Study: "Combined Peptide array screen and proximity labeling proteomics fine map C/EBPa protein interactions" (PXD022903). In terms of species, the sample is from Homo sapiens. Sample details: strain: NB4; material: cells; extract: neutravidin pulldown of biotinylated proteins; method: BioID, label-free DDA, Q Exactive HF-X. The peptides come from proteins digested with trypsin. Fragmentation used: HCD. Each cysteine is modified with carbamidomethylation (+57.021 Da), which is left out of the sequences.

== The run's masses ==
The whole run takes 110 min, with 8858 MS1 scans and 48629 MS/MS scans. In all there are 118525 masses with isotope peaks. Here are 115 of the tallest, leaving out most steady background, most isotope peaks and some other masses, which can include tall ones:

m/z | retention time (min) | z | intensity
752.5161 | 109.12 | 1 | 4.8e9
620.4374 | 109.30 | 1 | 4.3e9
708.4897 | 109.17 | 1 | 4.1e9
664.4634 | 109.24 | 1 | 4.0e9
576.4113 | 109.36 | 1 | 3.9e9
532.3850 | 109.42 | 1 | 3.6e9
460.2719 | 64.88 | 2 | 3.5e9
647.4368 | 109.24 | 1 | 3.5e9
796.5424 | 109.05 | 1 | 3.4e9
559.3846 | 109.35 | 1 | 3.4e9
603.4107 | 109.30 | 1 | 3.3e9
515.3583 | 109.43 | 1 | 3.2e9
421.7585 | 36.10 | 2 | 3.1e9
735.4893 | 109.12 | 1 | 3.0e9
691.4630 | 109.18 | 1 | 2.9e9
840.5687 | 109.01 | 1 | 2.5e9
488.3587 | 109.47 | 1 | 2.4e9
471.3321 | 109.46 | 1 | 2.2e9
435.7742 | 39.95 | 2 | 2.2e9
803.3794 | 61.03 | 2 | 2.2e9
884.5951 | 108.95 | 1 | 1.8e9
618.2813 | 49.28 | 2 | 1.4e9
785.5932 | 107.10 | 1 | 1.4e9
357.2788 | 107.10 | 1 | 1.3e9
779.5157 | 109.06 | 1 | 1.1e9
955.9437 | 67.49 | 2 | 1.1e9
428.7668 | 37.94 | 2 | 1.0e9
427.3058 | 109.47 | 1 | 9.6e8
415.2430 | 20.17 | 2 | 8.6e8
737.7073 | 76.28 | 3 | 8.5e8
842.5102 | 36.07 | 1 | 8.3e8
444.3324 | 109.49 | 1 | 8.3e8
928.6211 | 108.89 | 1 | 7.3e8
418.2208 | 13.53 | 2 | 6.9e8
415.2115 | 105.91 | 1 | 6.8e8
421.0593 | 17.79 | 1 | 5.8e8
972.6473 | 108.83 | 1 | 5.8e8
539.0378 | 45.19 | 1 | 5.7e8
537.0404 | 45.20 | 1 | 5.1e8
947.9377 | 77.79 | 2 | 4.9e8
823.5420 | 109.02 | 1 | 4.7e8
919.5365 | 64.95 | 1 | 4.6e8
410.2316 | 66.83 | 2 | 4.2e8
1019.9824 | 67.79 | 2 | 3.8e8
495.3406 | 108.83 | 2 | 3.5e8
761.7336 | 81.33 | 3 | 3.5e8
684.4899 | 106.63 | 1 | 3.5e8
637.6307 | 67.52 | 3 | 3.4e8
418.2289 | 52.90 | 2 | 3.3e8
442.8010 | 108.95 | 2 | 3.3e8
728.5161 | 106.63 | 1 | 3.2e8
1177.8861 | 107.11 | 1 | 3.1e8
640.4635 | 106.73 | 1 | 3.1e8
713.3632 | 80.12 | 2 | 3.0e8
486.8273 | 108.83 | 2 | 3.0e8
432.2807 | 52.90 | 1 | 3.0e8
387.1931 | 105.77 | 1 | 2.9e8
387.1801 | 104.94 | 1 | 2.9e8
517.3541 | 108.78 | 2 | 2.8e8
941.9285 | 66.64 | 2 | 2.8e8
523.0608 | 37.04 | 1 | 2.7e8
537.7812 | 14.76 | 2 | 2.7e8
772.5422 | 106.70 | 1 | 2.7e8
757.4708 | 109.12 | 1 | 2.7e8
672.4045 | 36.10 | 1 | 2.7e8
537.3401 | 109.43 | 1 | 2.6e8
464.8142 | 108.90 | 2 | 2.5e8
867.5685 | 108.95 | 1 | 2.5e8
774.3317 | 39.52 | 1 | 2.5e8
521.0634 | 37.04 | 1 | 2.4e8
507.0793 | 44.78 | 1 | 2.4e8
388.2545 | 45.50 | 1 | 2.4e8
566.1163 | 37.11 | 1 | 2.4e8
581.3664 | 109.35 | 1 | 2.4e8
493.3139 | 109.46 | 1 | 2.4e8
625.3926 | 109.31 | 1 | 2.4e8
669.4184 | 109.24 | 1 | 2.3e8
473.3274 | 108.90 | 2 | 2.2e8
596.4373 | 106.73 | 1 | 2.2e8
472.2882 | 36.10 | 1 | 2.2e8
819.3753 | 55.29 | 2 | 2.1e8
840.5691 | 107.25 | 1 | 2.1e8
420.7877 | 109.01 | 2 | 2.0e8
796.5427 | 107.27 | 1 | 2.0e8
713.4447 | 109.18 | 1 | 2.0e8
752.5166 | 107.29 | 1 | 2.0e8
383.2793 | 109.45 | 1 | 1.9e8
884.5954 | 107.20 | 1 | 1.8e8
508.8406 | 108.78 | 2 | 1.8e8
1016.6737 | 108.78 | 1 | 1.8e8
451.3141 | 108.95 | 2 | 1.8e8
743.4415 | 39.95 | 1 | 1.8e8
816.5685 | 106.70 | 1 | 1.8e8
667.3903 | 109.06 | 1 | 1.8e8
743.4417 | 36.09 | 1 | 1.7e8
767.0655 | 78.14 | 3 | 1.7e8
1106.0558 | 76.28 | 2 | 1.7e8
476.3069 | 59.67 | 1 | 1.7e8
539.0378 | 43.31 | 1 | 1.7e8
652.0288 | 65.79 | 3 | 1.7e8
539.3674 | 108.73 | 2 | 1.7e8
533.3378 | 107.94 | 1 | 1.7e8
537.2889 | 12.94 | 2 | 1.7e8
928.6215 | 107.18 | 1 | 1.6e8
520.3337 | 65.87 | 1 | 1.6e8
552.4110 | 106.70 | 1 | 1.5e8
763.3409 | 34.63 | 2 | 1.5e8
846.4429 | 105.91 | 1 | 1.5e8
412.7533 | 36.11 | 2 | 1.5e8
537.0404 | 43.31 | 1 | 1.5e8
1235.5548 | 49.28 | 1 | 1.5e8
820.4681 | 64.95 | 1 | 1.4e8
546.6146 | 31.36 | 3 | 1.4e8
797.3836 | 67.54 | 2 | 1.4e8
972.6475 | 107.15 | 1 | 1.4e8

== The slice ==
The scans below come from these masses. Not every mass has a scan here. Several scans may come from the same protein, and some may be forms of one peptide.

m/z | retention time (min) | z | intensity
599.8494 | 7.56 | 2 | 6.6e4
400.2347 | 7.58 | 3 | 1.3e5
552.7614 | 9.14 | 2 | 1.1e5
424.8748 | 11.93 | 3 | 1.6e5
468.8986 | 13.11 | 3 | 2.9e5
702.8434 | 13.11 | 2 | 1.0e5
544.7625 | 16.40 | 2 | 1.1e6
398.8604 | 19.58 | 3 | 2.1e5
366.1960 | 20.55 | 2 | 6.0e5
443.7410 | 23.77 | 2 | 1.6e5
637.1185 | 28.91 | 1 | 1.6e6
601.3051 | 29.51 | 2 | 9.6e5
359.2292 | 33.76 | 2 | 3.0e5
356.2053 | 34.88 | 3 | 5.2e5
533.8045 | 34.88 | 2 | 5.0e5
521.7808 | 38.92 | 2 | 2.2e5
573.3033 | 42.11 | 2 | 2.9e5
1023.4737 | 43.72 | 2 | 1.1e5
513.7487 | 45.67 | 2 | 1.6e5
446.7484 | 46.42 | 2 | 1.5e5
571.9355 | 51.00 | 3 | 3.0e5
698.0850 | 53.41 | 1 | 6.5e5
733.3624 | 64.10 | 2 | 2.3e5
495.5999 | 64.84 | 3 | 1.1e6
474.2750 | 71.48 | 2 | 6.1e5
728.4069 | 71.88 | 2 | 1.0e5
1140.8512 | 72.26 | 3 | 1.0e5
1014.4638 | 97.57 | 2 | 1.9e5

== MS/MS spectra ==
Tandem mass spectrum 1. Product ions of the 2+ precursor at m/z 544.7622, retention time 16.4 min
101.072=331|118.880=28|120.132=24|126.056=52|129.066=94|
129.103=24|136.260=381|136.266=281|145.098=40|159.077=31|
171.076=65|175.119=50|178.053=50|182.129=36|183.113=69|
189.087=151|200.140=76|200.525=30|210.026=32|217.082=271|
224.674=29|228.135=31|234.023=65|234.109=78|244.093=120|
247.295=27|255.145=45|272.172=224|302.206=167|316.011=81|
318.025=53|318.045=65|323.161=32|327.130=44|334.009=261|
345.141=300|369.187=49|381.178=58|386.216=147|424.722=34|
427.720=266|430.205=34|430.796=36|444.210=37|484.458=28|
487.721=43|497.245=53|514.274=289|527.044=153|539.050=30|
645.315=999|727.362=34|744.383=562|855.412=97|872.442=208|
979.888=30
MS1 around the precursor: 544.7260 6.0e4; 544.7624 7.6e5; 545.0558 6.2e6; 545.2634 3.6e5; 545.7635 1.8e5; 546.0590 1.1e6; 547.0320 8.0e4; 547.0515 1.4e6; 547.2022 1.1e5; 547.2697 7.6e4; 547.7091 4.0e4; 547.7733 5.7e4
Fragment matches: 645.315 is y5; 744.383 is y6; 101.072 is immonium Q; 345.141 is b3; 514.274 is y4; 217.082 is b2; 272.172 is y2; 872.442 is y7; 189.087 is a2; 386.216 is y3; 244.093 is int(DQ); 855.412 is y7-17; 200.140 is int(QV-28); 497.245 is y4-17; 175.119 is y1; 369.187 is y3-17; 255.145 is y2-17; 327.130 is b3-18; 444.210 is b4; 727.362 is y6-17; 323.161 is y5^2+; 228.135 is int(QV)
Candidate: TDQVMQNPR
Certainty: 99%
Alternative assignments: none in contention
Source protein: Nucleosome assembly protein 1-like 4 (NAP1L4, Q99733)

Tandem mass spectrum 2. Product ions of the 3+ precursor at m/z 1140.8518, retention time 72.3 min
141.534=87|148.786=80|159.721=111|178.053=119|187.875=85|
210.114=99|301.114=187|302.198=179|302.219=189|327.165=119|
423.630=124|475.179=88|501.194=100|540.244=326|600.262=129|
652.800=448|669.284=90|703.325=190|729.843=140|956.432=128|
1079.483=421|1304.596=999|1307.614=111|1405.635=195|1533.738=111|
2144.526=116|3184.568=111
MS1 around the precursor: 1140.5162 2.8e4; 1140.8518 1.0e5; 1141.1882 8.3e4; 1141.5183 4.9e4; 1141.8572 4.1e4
Fragment matches: 1304.596 is y11; 652.800 is y11^2+; 1079.483 is y8; 540.244 is y8^2+; 1405.635 is y12; 703.325 is y12^2+; 301.114 is b3; 729.843 is y13-18^2+; 600.262 is b6; 956.432 is b10; 327.165 is int(PTAG); 501.194 is b5; 669.284 is b7-18
Candidate: NGEAEVSPTAGAEAVSGGGSGTGATPGAPLCCTLCR as its M+1 isotope
Certainty: 60%
Alternative assignments: anything else 40%
Source protein: Interferon regulatory factor 2-binding protein 1 (IRF2BP1, Q8IU81), if the peptide is right

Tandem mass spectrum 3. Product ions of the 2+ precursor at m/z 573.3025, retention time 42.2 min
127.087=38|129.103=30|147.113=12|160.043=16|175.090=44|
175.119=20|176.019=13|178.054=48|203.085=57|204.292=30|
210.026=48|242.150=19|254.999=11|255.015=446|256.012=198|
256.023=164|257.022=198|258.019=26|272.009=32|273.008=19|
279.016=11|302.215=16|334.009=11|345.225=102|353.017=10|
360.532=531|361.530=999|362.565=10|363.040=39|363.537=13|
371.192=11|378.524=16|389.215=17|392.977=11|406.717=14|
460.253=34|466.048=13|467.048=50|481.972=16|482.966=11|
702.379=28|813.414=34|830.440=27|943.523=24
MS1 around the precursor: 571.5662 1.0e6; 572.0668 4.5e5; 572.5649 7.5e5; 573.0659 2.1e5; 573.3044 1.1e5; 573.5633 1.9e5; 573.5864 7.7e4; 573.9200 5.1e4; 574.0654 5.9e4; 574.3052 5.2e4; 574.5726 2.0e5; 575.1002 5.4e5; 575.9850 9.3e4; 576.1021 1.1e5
Fragment matches: 203.085 is b2; 175.090 is a2; 813.414 is y7-17; 460.253 is y4; 129.103 is y1-18; 702.379 is y6; 830.440 is y7; 943.523 is y8; 389.215 is y3; 406.717 is y7-18^2+; 147.113 is y1
Candidate: AMLQEIANQK
Certainty: 90%
Alternative assignments: none in contention
Source protein: Histone deacetylase complex subunit SAP130 (SAP130, Q9H0E3)

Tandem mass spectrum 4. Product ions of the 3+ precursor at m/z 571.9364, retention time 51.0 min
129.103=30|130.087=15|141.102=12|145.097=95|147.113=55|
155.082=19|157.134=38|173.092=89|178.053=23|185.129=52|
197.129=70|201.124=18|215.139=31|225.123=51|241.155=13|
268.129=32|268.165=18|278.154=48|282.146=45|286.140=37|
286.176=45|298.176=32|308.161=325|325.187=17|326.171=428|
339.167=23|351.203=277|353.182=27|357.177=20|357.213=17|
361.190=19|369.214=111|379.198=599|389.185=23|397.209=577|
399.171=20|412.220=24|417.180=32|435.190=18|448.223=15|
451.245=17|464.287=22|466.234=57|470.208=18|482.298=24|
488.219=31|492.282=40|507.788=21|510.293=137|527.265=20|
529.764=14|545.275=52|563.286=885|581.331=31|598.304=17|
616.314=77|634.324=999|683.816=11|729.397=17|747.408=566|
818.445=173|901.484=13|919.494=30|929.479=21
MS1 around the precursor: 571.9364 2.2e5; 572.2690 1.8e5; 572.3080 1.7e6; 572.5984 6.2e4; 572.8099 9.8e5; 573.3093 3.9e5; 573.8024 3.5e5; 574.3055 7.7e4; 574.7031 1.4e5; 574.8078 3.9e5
Fragment matches: 326.171 is b3; 308.161 is b3-18; 147.113 is y1; 298.176 is a3; 129.103 is y1-18; 201.124 is a2; 130.087 is y1-17
Candidate: DLPLGQPHYDSPSCK
Certainty: 60%
Alternative assignments: anything else 40%
Source protein: Transcription factor Gibbin (AHDC1, Q5TGY3), if the peptide is right

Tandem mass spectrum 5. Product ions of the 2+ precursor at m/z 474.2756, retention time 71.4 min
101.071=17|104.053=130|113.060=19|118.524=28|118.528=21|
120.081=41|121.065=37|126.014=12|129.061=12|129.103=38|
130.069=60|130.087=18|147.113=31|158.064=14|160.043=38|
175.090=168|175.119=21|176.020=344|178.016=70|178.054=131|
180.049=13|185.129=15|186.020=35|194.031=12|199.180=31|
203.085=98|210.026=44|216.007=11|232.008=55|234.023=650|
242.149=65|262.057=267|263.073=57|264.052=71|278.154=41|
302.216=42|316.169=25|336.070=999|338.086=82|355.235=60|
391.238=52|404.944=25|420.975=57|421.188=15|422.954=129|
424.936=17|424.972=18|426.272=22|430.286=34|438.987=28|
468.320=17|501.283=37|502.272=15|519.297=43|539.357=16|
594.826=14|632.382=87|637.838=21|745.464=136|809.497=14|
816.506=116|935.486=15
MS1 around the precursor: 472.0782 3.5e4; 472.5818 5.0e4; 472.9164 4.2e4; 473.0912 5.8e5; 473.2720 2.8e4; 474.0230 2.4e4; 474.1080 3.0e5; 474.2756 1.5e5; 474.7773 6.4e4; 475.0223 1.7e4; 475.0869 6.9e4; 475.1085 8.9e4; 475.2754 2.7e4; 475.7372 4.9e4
Fragment matches: 175.090 is a2; 745.464 is y6; 104.053 is immonium M; 816.506 is y7; 203.085 is b2; 632.382 is y5; 391.238 is y3; 519.297 is y4; 278.154 is y2; 129.103 is y1-18; 501.283 is y4-18; 147.113 is y1; 316.169 is b3; 130.087 is y1-17; 101.071 is immonium Q; 502.272 is y4-17
Candidate: MAILQIMK
Certainty: 99%
Alternative assignments: none in contention
Source protein: Transcription intermediary factor 1-beta (TRIM28, Q13263)

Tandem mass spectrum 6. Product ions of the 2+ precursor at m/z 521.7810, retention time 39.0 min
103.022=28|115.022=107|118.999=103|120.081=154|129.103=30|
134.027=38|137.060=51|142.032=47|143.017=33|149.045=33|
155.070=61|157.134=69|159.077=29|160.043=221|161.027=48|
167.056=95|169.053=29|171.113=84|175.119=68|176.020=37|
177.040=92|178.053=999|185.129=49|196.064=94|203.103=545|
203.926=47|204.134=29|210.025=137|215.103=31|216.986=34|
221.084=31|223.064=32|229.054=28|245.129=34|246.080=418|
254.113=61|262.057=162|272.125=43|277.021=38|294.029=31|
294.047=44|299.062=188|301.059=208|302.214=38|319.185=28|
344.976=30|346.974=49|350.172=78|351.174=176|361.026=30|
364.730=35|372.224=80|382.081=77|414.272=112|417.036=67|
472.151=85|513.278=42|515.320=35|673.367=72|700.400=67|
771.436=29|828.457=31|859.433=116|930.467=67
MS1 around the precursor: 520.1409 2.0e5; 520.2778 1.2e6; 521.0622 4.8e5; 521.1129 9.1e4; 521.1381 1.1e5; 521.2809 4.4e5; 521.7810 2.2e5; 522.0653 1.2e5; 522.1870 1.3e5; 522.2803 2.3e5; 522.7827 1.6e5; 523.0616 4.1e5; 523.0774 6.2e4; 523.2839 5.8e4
Fragment matches: 414.272 is y4; 700.400 is y7; 254.113 is b3-18; 272.125 is b3; 515.320 is y5; 828.457 is y9; 215.103 is b2; 129.103 is y1-18; 204.134 is y2; 771.436 is y8
Candidate: (ac)-ATGANATPLGK
Certainty: 90%
Alternative assignments: none in contention
Source protein: a variant or close relative of Splicing factor 1 (SF1, Q15637)

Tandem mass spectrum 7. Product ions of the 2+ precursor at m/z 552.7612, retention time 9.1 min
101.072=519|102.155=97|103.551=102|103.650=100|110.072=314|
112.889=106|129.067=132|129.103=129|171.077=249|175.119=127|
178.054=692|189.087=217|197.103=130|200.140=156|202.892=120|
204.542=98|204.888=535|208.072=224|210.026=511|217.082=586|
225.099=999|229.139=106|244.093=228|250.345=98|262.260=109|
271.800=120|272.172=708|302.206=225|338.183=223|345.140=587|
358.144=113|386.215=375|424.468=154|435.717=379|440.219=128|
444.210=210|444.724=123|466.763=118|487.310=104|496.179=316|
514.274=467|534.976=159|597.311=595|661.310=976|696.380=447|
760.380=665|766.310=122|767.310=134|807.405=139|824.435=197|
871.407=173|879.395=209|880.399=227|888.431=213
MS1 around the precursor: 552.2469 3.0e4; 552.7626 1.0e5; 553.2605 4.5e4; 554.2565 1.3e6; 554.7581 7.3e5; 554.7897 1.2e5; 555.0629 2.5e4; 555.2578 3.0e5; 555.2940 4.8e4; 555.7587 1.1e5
Compared with scan 1, this peptide measures about 16.00 Da heavier. The peaks in common include that scan's b2, b3, b4, y1, y2, y3 and y4. Moved by the same mass: scan 1's y5 to 661.310, y6 to 760.380, y7 to 888.431.
Fragment matches: 661.310 is y5; 272.172 is y2; 760.380 is y6; 597.311 is y5-64; 345.140 is b3; 217.082 is b2; 101.072 is immonium Q; 514.274 is y4; 696.380 is y6-64; 386.215 is y3; 189.087 is a2; 888.431 is y7; 444.210 is b4; 824.435 is y7-64; 871.407 is y7-17; 175.119 is y1; 444.724 is y7^2+
Candidate: TDQVM(ox)QNPR
Certainty: 99%
Alternative assignments: none in contention
Source protein: Nucleosome assembly protein 1-like 4 (NAP1L4, Q99733)

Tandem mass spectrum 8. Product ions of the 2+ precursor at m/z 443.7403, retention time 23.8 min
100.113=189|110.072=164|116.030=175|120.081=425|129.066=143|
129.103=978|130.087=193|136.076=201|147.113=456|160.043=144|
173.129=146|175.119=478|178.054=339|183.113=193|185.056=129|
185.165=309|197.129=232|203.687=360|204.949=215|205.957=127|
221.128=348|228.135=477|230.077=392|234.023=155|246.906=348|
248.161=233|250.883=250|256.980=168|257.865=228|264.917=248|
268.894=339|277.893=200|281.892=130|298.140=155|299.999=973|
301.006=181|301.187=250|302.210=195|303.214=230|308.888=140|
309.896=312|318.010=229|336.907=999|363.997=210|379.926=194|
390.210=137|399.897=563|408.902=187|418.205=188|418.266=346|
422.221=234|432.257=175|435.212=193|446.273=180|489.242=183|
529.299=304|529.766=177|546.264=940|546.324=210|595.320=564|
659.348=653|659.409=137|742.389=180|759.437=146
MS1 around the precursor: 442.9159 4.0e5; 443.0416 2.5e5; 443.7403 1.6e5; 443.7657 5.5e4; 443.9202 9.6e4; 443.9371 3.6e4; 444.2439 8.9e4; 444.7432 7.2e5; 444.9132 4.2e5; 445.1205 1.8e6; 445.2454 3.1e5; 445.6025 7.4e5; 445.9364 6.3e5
Fragment matches: 546.264 is y6; 659.348 is y7; 175.119 is y1; 228.135 is b3; 418.205 is y4; 489.242 is y5; 129.066 is b2
Candidate: AGVLGAAGDR
Certainty: 98%
Alternative assignments: none in contention
Source protein: Histone-lysine N-methyltransferase 2B (KMT2B, Q9UMN6)

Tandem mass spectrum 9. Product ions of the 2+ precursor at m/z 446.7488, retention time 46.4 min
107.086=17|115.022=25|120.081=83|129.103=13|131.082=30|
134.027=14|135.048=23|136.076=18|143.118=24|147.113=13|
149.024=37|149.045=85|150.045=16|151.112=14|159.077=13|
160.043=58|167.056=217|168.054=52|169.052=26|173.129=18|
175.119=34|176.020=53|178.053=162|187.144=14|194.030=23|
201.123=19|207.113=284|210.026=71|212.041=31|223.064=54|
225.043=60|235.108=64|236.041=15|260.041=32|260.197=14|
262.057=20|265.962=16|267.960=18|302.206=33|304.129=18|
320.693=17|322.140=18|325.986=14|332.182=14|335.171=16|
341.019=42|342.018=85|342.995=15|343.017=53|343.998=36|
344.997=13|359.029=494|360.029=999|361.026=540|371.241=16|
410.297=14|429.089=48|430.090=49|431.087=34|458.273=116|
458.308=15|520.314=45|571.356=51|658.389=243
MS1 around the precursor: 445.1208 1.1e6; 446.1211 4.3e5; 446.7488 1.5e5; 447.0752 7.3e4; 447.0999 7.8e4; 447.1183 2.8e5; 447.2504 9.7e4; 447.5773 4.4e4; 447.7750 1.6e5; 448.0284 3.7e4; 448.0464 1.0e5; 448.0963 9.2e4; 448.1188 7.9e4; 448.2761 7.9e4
Fragment matches: 207.113 is a2; 658.389 is y6; 458.273 is y4; 120.081 is immonium F; 235.108 is b2; 571.356 is y5; 175.119 is y1; 322.140 is b3; 304.129 is b3-18; 320.693 is y6-18^2+; 371.241 is y3
Candidate: SFSISPVR
Certainty: 99%
Alternative assignments: none in contention
Source protein: Protein SON (SON, P18583)

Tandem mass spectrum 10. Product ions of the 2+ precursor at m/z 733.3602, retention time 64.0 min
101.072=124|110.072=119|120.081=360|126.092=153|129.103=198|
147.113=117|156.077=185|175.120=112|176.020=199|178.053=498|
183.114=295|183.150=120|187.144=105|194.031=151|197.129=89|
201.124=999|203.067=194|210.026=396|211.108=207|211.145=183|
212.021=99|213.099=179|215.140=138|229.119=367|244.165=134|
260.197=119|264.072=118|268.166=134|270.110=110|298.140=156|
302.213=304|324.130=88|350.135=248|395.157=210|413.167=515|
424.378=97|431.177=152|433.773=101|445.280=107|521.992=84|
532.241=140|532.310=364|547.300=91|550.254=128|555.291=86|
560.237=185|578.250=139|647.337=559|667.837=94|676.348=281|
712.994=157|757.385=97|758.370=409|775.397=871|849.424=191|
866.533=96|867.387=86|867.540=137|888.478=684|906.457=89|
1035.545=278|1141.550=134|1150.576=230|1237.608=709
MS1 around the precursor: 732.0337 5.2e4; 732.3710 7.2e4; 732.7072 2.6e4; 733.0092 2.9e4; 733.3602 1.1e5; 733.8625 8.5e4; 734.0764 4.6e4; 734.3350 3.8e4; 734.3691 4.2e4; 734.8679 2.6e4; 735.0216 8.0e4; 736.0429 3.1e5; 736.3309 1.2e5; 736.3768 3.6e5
Fragment matches: 201.124 is a2; 775.397 is y7; 1237.608 is y11; 888.478 is y8; 647.337 is y6; 413.167 is b4-18; 758.370 is y7-17; 229.119 is b2; 532.310 is y5; 120.081 is immonium F; 1035.545 is y9; 350.135 is int(SDF); 1150.576 is y10; 211.108 is b2-18; 129.103 is y1-18; 203.067 is int(SD); 560.237 is b5-18; 298.140 is b3-18; 431.177 is b4; 578.250 is b5; 550.254 is a5; 101.072 is immonium Q; 260.197 is y2; 147.113 is y1; 445.280 is y4; 757.385 is y7-18
Candidate: EVSDFIQDSGQIK
Certainty: 99%
Alternative assignments: none in contention
Source protein: Sperm-associated antigen 7 (SPAG7, O75391)

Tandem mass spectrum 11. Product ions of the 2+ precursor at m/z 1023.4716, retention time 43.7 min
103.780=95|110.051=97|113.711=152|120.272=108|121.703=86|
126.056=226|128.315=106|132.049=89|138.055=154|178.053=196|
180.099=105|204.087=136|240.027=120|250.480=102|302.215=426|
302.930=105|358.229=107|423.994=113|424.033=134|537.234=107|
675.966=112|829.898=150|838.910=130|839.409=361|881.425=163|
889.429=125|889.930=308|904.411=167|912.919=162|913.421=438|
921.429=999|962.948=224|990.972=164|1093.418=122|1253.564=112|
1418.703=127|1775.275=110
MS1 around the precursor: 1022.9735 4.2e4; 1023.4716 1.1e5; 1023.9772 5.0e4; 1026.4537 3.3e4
Fragment matches: -
Candidate: no peptide assigned

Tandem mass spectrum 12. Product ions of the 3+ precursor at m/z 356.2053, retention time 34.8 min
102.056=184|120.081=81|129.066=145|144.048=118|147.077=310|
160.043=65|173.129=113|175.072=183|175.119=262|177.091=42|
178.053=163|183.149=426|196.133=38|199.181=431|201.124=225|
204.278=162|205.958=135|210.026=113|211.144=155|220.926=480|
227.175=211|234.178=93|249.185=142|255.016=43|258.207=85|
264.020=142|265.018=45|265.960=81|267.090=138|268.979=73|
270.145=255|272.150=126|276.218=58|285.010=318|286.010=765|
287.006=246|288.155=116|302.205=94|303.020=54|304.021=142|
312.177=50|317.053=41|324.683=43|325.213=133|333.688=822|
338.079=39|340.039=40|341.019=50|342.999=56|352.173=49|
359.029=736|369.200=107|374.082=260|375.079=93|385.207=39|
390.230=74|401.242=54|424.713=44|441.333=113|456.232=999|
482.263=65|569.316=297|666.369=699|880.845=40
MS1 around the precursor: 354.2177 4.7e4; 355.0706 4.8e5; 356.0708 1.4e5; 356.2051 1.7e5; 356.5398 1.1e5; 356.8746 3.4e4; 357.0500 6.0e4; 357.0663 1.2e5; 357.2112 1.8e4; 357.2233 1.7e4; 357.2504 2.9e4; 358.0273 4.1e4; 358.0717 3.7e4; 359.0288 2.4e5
Fragment matches: 456.232 is y4; 333.688 is y6^2+; 666.369 is y6; 147.077 is a2; 569.316 is y5; 175.119 is y1; 270.145 is b3-18; 175.072 is b2; 288.155 is b3; 369.200 is y3; 390.230 is y7^2+; 401.242 is b4; 312.177 is y2; 352.173 is y3-17; 324.683 is y6-18^2+
Candidate: SSLIPISGHR
Certainty: 99%
Alternative assignments: none in contention
Source protein: Histone deacetylase complex subunit SAP130 (SAP130, Q9H0E3)

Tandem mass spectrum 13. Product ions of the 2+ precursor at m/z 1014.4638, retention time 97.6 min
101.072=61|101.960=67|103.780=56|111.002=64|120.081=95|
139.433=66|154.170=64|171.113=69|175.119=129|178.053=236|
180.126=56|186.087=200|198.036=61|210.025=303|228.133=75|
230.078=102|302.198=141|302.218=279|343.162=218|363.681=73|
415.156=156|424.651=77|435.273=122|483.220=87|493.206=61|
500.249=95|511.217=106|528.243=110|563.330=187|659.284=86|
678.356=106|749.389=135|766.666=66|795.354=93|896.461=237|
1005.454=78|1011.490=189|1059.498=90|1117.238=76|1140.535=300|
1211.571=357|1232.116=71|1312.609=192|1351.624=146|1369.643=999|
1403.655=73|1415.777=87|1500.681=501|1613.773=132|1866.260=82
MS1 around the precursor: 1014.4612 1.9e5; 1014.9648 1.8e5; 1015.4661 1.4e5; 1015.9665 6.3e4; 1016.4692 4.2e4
Fragment matches: 1369.643 is y12; 1500.681 is y13; 1211.571 is y10; 1140.535 is y9; 896.461 is y7; 343.162 is int(NDL); 186.087 is b2; 1312.609 is y11; 1011.490 is y8; 563.330 is y4; 415.156 is b4; 1351.624 is y12-18; 749.389 is y6; 1613.773 is y14; 175.119 is y1; 435.273 is y3; 528.243 is b5; 511.217 is b5-17; 678.356 is y5; 230.078 is int(ND); 120.081 is immonium F; 500.249 is a5; 659.284 is b6; 1005.454 is precursor-18^2+; 101.072 is immonium Q
Candidate: GQNDLMGTAEDFADQFLR
Certainty: 99%
Alternative assignments: none in contention
Source protein: Surfeit locus protein 4 (SURF4, O15260)

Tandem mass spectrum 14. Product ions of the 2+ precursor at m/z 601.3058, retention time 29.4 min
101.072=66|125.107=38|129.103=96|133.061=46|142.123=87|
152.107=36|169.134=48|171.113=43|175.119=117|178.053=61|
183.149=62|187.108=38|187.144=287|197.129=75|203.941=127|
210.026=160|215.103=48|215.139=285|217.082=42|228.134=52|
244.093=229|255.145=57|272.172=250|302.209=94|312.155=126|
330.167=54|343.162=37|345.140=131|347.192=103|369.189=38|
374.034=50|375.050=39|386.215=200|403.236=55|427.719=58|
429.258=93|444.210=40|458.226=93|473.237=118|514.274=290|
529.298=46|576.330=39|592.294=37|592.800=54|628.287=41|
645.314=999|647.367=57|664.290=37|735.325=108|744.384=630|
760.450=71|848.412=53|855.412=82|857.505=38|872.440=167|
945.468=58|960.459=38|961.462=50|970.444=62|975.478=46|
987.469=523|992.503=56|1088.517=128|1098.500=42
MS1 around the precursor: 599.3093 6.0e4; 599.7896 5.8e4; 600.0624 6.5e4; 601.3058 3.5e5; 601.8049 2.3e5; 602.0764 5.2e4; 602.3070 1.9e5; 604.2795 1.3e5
Against scan 1, this peptide measures about 113.09 Da heavier. The peaks in common include that scan's y1, y2, y3, y4, y5, y6 and y7. Moved by the same mass: that scan's b2 to 330.167 (b3 here), b3 to 458.226 (b4 here).
Fragment matches: 645.314 is y5; 744.384 is y6; 987.469 is y8; 514.274 is y4; 187.144 is a2; 215.139 is b2; 272.172 is y2; 244.093 is int(DQ); 386.215 is y3; 872.440 is y7; 345.140 is int(TDQ); 1088.517 is y9; 312.155 is b3-18; 175.119 is y1; 458.226 is b4; 855.412 is y7-17; 197.129 is b2-18; 101.072 is immonium Q; 970.444 is y8-17; 255.145 is y2-17; 330.167 is b3; 592.800 is precursor-18^2+ iso1; 228.134 is int(QV); 217.082 is int(TD); 628.287 is y5-17; 444.210 is int(TDQV); 369.189 is y3-17; 592.294 is precursor-18^2+; 343.162 is int(DQV)
Candidate: LTDQVMQNPR
Certainty: 99%
Alternative assignments: none in contention
Source protein: Nucleosome assembly protein 1-like 4 (NAP1L4, Q99733)

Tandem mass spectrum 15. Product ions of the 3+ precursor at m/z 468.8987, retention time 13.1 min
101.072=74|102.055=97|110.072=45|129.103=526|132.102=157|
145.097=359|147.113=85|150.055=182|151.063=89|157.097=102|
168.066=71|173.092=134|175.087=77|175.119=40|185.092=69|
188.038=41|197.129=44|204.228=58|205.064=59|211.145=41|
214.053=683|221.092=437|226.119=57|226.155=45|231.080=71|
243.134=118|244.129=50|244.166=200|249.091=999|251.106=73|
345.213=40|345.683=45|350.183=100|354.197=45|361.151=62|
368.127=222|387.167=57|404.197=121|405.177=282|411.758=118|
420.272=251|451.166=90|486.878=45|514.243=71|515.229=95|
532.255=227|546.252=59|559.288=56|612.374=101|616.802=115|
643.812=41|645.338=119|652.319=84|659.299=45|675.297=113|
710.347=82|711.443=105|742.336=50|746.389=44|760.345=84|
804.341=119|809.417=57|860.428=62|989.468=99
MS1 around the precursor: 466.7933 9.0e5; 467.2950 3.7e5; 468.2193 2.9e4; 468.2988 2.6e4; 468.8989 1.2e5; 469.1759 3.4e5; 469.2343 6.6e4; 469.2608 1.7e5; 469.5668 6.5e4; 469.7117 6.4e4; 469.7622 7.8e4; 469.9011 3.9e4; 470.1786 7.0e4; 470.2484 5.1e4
Fragment matches: 129.103 is y1-18; 145.097 is a2; 532.255 is y4; 244.166 is y2; 173.092 is b2; 404.197 is y3; 645.338 is y5; 616.802 is y10^2+; 989.468 is y8; 102.055 is immonium E; 515.229 is y4-17; 147.113 is y1; 760.345 is b7; 652.319 is y11^2+; 101.072 is immonium Q; 514.243 is y4-18; 860.428 is y7; 387.167 is y3-17; 559.288 is y9^2+; 742.336 is b7-18; 226.155 is y2-18; 659.299 is b6; 746.389 is y6; 643.812 is y11-17^2+
Candidate: TADKENTLQCPK
Certainty: 99%
Alternative assignments: none in contention
Source protein: Isoform 3 of Ligand-dependent corepressor (LCOR, Q96JN0-3)

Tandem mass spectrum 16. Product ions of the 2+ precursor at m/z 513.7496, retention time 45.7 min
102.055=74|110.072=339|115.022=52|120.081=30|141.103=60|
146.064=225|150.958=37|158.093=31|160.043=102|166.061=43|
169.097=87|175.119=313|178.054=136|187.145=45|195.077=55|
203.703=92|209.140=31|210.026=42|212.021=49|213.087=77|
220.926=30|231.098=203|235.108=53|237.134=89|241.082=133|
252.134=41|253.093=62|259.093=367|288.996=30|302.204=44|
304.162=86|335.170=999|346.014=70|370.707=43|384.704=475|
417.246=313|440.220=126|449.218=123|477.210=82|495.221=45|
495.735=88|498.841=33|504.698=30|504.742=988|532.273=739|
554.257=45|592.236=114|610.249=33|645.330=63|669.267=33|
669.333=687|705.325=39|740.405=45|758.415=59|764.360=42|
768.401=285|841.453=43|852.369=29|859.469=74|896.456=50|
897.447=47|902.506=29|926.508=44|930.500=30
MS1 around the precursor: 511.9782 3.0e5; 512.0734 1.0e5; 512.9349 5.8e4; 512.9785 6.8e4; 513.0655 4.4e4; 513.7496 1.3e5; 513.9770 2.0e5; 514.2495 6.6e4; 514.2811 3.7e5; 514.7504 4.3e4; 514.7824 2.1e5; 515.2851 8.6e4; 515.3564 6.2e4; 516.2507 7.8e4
Fragment matches: 335.170 is y5^2+; 504.742 is precursor-18^2+; 532.273 is y4; 669.333 is y5; 384.704 is y6^2+; 259.093 is b2; 110.072 is immonium H; 417.246 is y3; 175.119 is y1; 768.401 is y6; 231.098 is a2; 241.082 is b2-18; 440.220 is y7-18^2+; 592.236 is b5-18; 237.134 is int(VH); 304.162 is y2; 477.210 is b4-18; 102.055 is a1; 253.093 is int(HD); 897.447 is y7; 495.221 is b4; 705.325 is b6-18; 610.249 is b5; 209.140 is int(VH-28); 158.093 is y1-17; 852.369 is b7
Candidate: EEVHDLER
Certainty: 99%
Alternative assignments: none in contention
Source protein: Nucleosome assembly protein 1-like 4 (NAP1L4, Q99733) (or a close relative)

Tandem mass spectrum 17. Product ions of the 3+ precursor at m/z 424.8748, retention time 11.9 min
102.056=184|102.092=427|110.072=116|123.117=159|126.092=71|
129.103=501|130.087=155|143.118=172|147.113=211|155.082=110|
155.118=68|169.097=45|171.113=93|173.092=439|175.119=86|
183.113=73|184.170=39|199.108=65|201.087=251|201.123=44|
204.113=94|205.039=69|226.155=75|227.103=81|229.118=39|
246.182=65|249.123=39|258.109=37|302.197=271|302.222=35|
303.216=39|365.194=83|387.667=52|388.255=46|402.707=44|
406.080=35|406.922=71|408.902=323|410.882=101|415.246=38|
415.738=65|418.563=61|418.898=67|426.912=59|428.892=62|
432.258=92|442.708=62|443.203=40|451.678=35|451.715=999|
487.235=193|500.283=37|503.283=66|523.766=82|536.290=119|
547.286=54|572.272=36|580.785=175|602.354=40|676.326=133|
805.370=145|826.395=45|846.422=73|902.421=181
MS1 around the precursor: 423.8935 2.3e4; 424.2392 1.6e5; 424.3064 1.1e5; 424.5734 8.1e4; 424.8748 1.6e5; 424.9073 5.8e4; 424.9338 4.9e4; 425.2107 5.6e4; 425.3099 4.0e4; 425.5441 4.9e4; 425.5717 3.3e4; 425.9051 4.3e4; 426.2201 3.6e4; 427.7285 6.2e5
Fragment matches: 451.715 is y7^2+; 129.103 is y1-18; 173.092 is a2; 201.087 is b2; 147.113 is y1; 487.235 is y8^2+; 102.056 is immonium E; 902.421 is y7; 130.087 is y1-17; 805.370 is y6; 676.326 is y5; 432.258 is y3; 442.708 is y7-18^2+; 547.286 is y4; 443.203 is y7-17^2+; 303.216 is y2
Candidate: AEVAPEEDERK
Certainty: 99%
Alternative assignments: none in contention
Source protein: Cyclic AMP-dependent transcription factor ATF-3 (ATF3, P18847)

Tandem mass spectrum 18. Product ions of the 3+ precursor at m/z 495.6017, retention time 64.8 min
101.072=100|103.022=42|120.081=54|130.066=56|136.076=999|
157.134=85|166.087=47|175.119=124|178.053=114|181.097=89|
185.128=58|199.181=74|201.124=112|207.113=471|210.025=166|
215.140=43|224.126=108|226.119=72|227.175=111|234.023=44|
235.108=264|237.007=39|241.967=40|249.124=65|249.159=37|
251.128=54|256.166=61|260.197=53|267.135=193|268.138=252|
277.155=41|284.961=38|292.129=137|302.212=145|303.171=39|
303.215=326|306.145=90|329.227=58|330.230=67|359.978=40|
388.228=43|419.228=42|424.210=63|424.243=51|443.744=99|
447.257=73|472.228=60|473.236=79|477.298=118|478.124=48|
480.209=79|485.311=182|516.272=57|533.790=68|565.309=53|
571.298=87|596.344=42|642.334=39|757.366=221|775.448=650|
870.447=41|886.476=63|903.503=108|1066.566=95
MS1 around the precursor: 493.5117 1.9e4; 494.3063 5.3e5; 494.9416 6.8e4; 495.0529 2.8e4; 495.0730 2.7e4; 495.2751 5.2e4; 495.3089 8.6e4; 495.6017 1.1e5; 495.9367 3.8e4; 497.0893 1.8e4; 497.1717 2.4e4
Fragment matches: 136.076 is immonium Y; 775.448 is y6; 207.113 is a2; 303.215 is y2; 235.108 is b2; 292.129 is int(YQ); 175.119 is y1; 903.503 is y7; 101.072 is immonium Q; 443.744 is y7-17^2+; 1066.566 is y8; 306.145 is b3; 157.134 is int(AL-28); 473.236 is int(PLFD); 226.119 is int(QP); 533.790 is y8^2+; 886.476 is y7-17; 256.166 is int(AAL); 185.128 is int(AL); 120.081 is immonium F; 565.309 is y4; 388.228 is y6^2+; 419.228 is b4; 277.155 is int(LY); 249.159 is int(LY-28)
Candidate: YAALYQPLFDKR
Certainty: 99%
Alternative assignments: none in contention
Source protein: Nucleosome assembly protein 1-like 4 (NAP1L4, Q99733)

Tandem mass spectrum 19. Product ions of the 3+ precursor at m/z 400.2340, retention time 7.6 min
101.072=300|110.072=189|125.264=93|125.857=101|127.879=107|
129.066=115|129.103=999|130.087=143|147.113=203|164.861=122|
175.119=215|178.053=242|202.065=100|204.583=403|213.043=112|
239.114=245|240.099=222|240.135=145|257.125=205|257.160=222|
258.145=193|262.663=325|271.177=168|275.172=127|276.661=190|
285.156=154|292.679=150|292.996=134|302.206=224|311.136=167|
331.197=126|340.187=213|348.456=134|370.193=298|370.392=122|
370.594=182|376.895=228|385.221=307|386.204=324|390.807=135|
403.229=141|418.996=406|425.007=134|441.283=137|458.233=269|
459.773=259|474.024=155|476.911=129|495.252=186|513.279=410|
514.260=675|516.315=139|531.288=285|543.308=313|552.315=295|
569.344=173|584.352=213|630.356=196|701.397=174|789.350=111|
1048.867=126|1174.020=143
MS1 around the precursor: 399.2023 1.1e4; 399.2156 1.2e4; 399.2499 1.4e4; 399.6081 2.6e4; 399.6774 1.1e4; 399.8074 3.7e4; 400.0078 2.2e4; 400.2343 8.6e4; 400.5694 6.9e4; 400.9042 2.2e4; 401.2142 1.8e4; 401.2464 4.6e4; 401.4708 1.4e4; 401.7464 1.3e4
Fragment matches: 129.103 is y1-18; 514.260 is y4-17; 513.279 is y4-18; 386.204 is y3-17; 543.308 is y9^2+; 385.221 is y3-18; 101.072 is immonium Q; 552.315 is b5-17; 531.288 is y4; 257.160 is y2-18; 147.113 is y1; 630.356 is y5; 258.145 is y2-17; 276.661 is b5-17^2+; 701.397 is y6; 569.344 is b5; 130.087 is y1-17; 403.229 is y3; 275.172 is y2
Candidate: LKQQAVQQQK
Certainty: 99%
Alternative assignments: none in contention
Source protein: E1A-binding protein p400 (EP400, Q96L91)

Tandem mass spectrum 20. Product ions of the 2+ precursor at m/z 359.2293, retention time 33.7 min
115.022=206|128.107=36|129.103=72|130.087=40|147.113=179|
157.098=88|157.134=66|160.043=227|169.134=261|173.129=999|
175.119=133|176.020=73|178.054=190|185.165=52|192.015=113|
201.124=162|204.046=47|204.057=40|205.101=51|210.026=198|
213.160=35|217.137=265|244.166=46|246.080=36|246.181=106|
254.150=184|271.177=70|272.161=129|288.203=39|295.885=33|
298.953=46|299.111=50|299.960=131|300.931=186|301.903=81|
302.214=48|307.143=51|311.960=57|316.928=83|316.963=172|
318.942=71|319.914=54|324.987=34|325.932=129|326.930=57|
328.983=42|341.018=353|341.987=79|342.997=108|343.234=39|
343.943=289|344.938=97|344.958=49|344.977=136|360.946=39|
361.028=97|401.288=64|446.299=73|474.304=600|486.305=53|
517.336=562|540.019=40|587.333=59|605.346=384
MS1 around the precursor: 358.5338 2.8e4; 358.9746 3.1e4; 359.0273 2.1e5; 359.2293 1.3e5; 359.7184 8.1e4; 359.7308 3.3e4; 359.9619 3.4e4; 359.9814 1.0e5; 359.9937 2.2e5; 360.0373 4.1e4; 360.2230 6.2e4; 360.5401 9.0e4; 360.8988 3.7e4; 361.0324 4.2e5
Fragment matches: -
Candidate: none found

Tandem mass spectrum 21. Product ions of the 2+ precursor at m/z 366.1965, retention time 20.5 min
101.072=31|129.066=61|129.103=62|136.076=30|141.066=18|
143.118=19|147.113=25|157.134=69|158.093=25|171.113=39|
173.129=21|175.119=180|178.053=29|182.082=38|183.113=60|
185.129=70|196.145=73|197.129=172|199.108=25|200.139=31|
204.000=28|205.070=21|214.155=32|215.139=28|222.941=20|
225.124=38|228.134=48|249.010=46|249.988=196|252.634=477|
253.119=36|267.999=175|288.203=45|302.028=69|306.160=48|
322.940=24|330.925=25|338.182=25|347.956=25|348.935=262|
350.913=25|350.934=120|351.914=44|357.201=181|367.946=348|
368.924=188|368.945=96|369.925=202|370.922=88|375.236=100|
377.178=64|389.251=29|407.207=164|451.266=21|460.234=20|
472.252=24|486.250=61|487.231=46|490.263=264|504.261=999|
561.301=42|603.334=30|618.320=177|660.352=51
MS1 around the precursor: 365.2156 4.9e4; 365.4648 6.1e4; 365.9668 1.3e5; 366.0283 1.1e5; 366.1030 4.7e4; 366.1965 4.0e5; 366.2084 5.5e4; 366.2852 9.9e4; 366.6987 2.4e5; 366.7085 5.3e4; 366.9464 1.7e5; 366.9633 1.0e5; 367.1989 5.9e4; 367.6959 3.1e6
Fragment matches: 504.261 is y4; 252.634 is y4^2+; 175.119 is y1; 407.207 is y3; 486.250 is y4-18; 129.066 is b2; 660.352 is y6; 228.134 is b3; 306.160 is y2; 487.231 is y4-17; 101.072 is a2; 200.139 is a3; 603.334 is y5; 158.093 is y1-17
Candidate: AGVPTMR
Certainty: 99%
Alternative assignments: none in contention
Source protein: Surfeit locus protein 4 (SURF4, O15260)

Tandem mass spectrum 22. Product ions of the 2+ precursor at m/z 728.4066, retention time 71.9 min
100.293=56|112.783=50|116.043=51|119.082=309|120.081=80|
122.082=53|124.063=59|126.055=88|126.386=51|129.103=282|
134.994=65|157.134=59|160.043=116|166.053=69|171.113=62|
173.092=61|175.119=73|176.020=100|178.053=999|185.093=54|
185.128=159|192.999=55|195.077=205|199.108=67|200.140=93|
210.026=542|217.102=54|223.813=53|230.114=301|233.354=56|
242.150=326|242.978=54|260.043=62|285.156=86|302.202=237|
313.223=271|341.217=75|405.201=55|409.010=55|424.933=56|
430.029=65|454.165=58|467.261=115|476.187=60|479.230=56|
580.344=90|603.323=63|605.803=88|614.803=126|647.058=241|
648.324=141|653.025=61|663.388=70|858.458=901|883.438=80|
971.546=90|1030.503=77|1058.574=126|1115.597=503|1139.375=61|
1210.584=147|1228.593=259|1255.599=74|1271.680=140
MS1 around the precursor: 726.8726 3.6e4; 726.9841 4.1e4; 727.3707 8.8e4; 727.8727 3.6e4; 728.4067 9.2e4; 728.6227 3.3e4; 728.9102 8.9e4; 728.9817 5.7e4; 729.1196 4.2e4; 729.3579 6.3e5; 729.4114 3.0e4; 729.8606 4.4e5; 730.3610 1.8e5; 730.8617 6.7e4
Fragment matches: 858.458 is y8; 1115.597 is y11; 242.150 is b3; 129.103 is y1-18; 313.223 is a4; 185.128 is b2; 648.324 is y6; 1271.680 is y13; 1058.574 is y10; 467.261 is b6-18; 580.344 is b7-18; 971.546 is y9; 285.156 is int(AGVG); 341.217 is b4; 157.134 is a2; 405.201 is y3
Candidate: IAGVGSLPLSGVEEK
Certainty: 99%
Alternative assignments: none in contention
Source protein: Histone-lysine N-methyltransferase 2B (KMT2B, Q9UMN6)

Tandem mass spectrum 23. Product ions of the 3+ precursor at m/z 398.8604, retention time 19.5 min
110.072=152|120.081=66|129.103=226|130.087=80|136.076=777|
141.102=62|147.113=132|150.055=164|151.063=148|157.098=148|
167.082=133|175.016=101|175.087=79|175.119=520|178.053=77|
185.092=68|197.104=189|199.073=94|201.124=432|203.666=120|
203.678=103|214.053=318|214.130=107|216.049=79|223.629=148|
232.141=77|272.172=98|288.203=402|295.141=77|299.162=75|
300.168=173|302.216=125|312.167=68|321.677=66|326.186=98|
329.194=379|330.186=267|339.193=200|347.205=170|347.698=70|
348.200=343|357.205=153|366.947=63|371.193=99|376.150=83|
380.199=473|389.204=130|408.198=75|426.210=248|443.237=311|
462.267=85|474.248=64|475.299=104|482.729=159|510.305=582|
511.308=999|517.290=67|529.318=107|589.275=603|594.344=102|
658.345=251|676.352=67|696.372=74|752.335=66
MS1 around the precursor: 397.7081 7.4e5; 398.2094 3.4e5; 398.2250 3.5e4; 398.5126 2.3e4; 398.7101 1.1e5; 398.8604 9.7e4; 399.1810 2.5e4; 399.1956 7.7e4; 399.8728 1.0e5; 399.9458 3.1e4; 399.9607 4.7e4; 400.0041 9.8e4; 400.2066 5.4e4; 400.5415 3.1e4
Fragment matches: 136.076 is immonium Y; 589.275 is b5; 175.119 is y1; 329.194 is y3; 443.237 is y4; 426.210 is y4-17; 197.104 is b2-17; 214.130 is b2; 272.172 is y2; 376.150 is int(PYD); 295.141 is b5^2+; 312.167 is y3-17; 752.335 is b6; 474.248 is b4
Candidate: GRPYDYNGPR
Certainty: 99%
Alternative assignments: none in contention
Source protein: Protein disulfide-isomerase A4 (PDIA4, P13667)

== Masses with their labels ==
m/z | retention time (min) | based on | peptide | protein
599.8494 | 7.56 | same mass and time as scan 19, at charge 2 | LKQQAVQQQK | EP400
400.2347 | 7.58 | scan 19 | LKQQAVQQQK | EP400
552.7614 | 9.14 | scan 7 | TDQVM(ox)QNPR | NAP1L4
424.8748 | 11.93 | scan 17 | AEVAPEEDERK | ATF3
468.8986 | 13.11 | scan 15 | TADKENTLQCPK | LCOR
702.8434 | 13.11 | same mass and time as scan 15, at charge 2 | TADKENTLQCPK | LCOR
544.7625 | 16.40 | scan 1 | TDQVMQNPR | NAP1L4
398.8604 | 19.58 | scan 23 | GRPYDYNGPR | PDIA4
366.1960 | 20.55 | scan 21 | AGVPTMR | SURF4
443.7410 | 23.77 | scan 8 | AGVLGAAGDR | KMT2B
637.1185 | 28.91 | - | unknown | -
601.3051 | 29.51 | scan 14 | LTDQVMQNPR | NAP1L4
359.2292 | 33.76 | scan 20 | unknown | -
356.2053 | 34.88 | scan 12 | SSLIPISGHR | SAP130
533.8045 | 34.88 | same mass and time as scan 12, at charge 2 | SSLIPISGHR | SAP130
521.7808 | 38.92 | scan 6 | (ac)-ATGANATPLGK | a variant or close relative of SF1
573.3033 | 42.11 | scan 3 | AMLQEIANQK | SAP130
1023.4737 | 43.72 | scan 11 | unknown | -
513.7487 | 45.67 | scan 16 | EEVHDLER | NAP1L4 (or a close relative)
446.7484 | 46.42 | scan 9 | SFSISPVR | SON
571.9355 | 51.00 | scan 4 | DLPLGQPHYDSPSCK (uncertain) | AHDC1, if the peptide is right
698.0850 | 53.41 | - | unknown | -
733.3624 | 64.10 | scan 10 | EVSDFIQDSGQIK | SPAG7
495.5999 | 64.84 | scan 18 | YAALYQPLFDKR | NAP1L4
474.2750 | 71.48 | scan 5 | MAILQIMK | TRIM28
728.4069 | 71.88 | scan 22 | IAGVGSLPLSGVEEK | KMT2B
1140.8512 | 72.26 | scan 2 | NGEAEVSPTAGAEAVSGGGSGTGATPGAPLCCTLCR as its M+1 isotope (uncertain) | IRF2BP1, if the peptide is right
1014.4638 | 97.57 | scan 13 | GQNDLMGTAEDFADQFLR | SURF4

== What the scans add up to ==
- Scans 1, 7, 14, 16 and 18: 4 peptides of Nucleosome assembly protein 1-like 4 (NAP1L4, Q99733). These scans cover residues 27-36, 86-93 and 95-106 of its 375 residues. 1 of the peptides could also come from a close relative.
- Scans 3 and 12: 2 peptides of Histone deacetylase complex subunit SAP130 (SAP130, Q9H0E3). These scans cover residues 454-463 and 928-937 of its 1048 residues.
- Scans 8 and 22: 2 peptides of Histone-lysine N-methyltransferase 2B (KMT2B, Q9UMN6). These scans cover residues 777-791 and 2093-2102 of its 2715 residues.
- Scans 13 and 21: 2 peptides of Surfeit locus protein 4 (SURF4, O15260). These scans cover residues 2-19 and 143-149 of its 269 residues.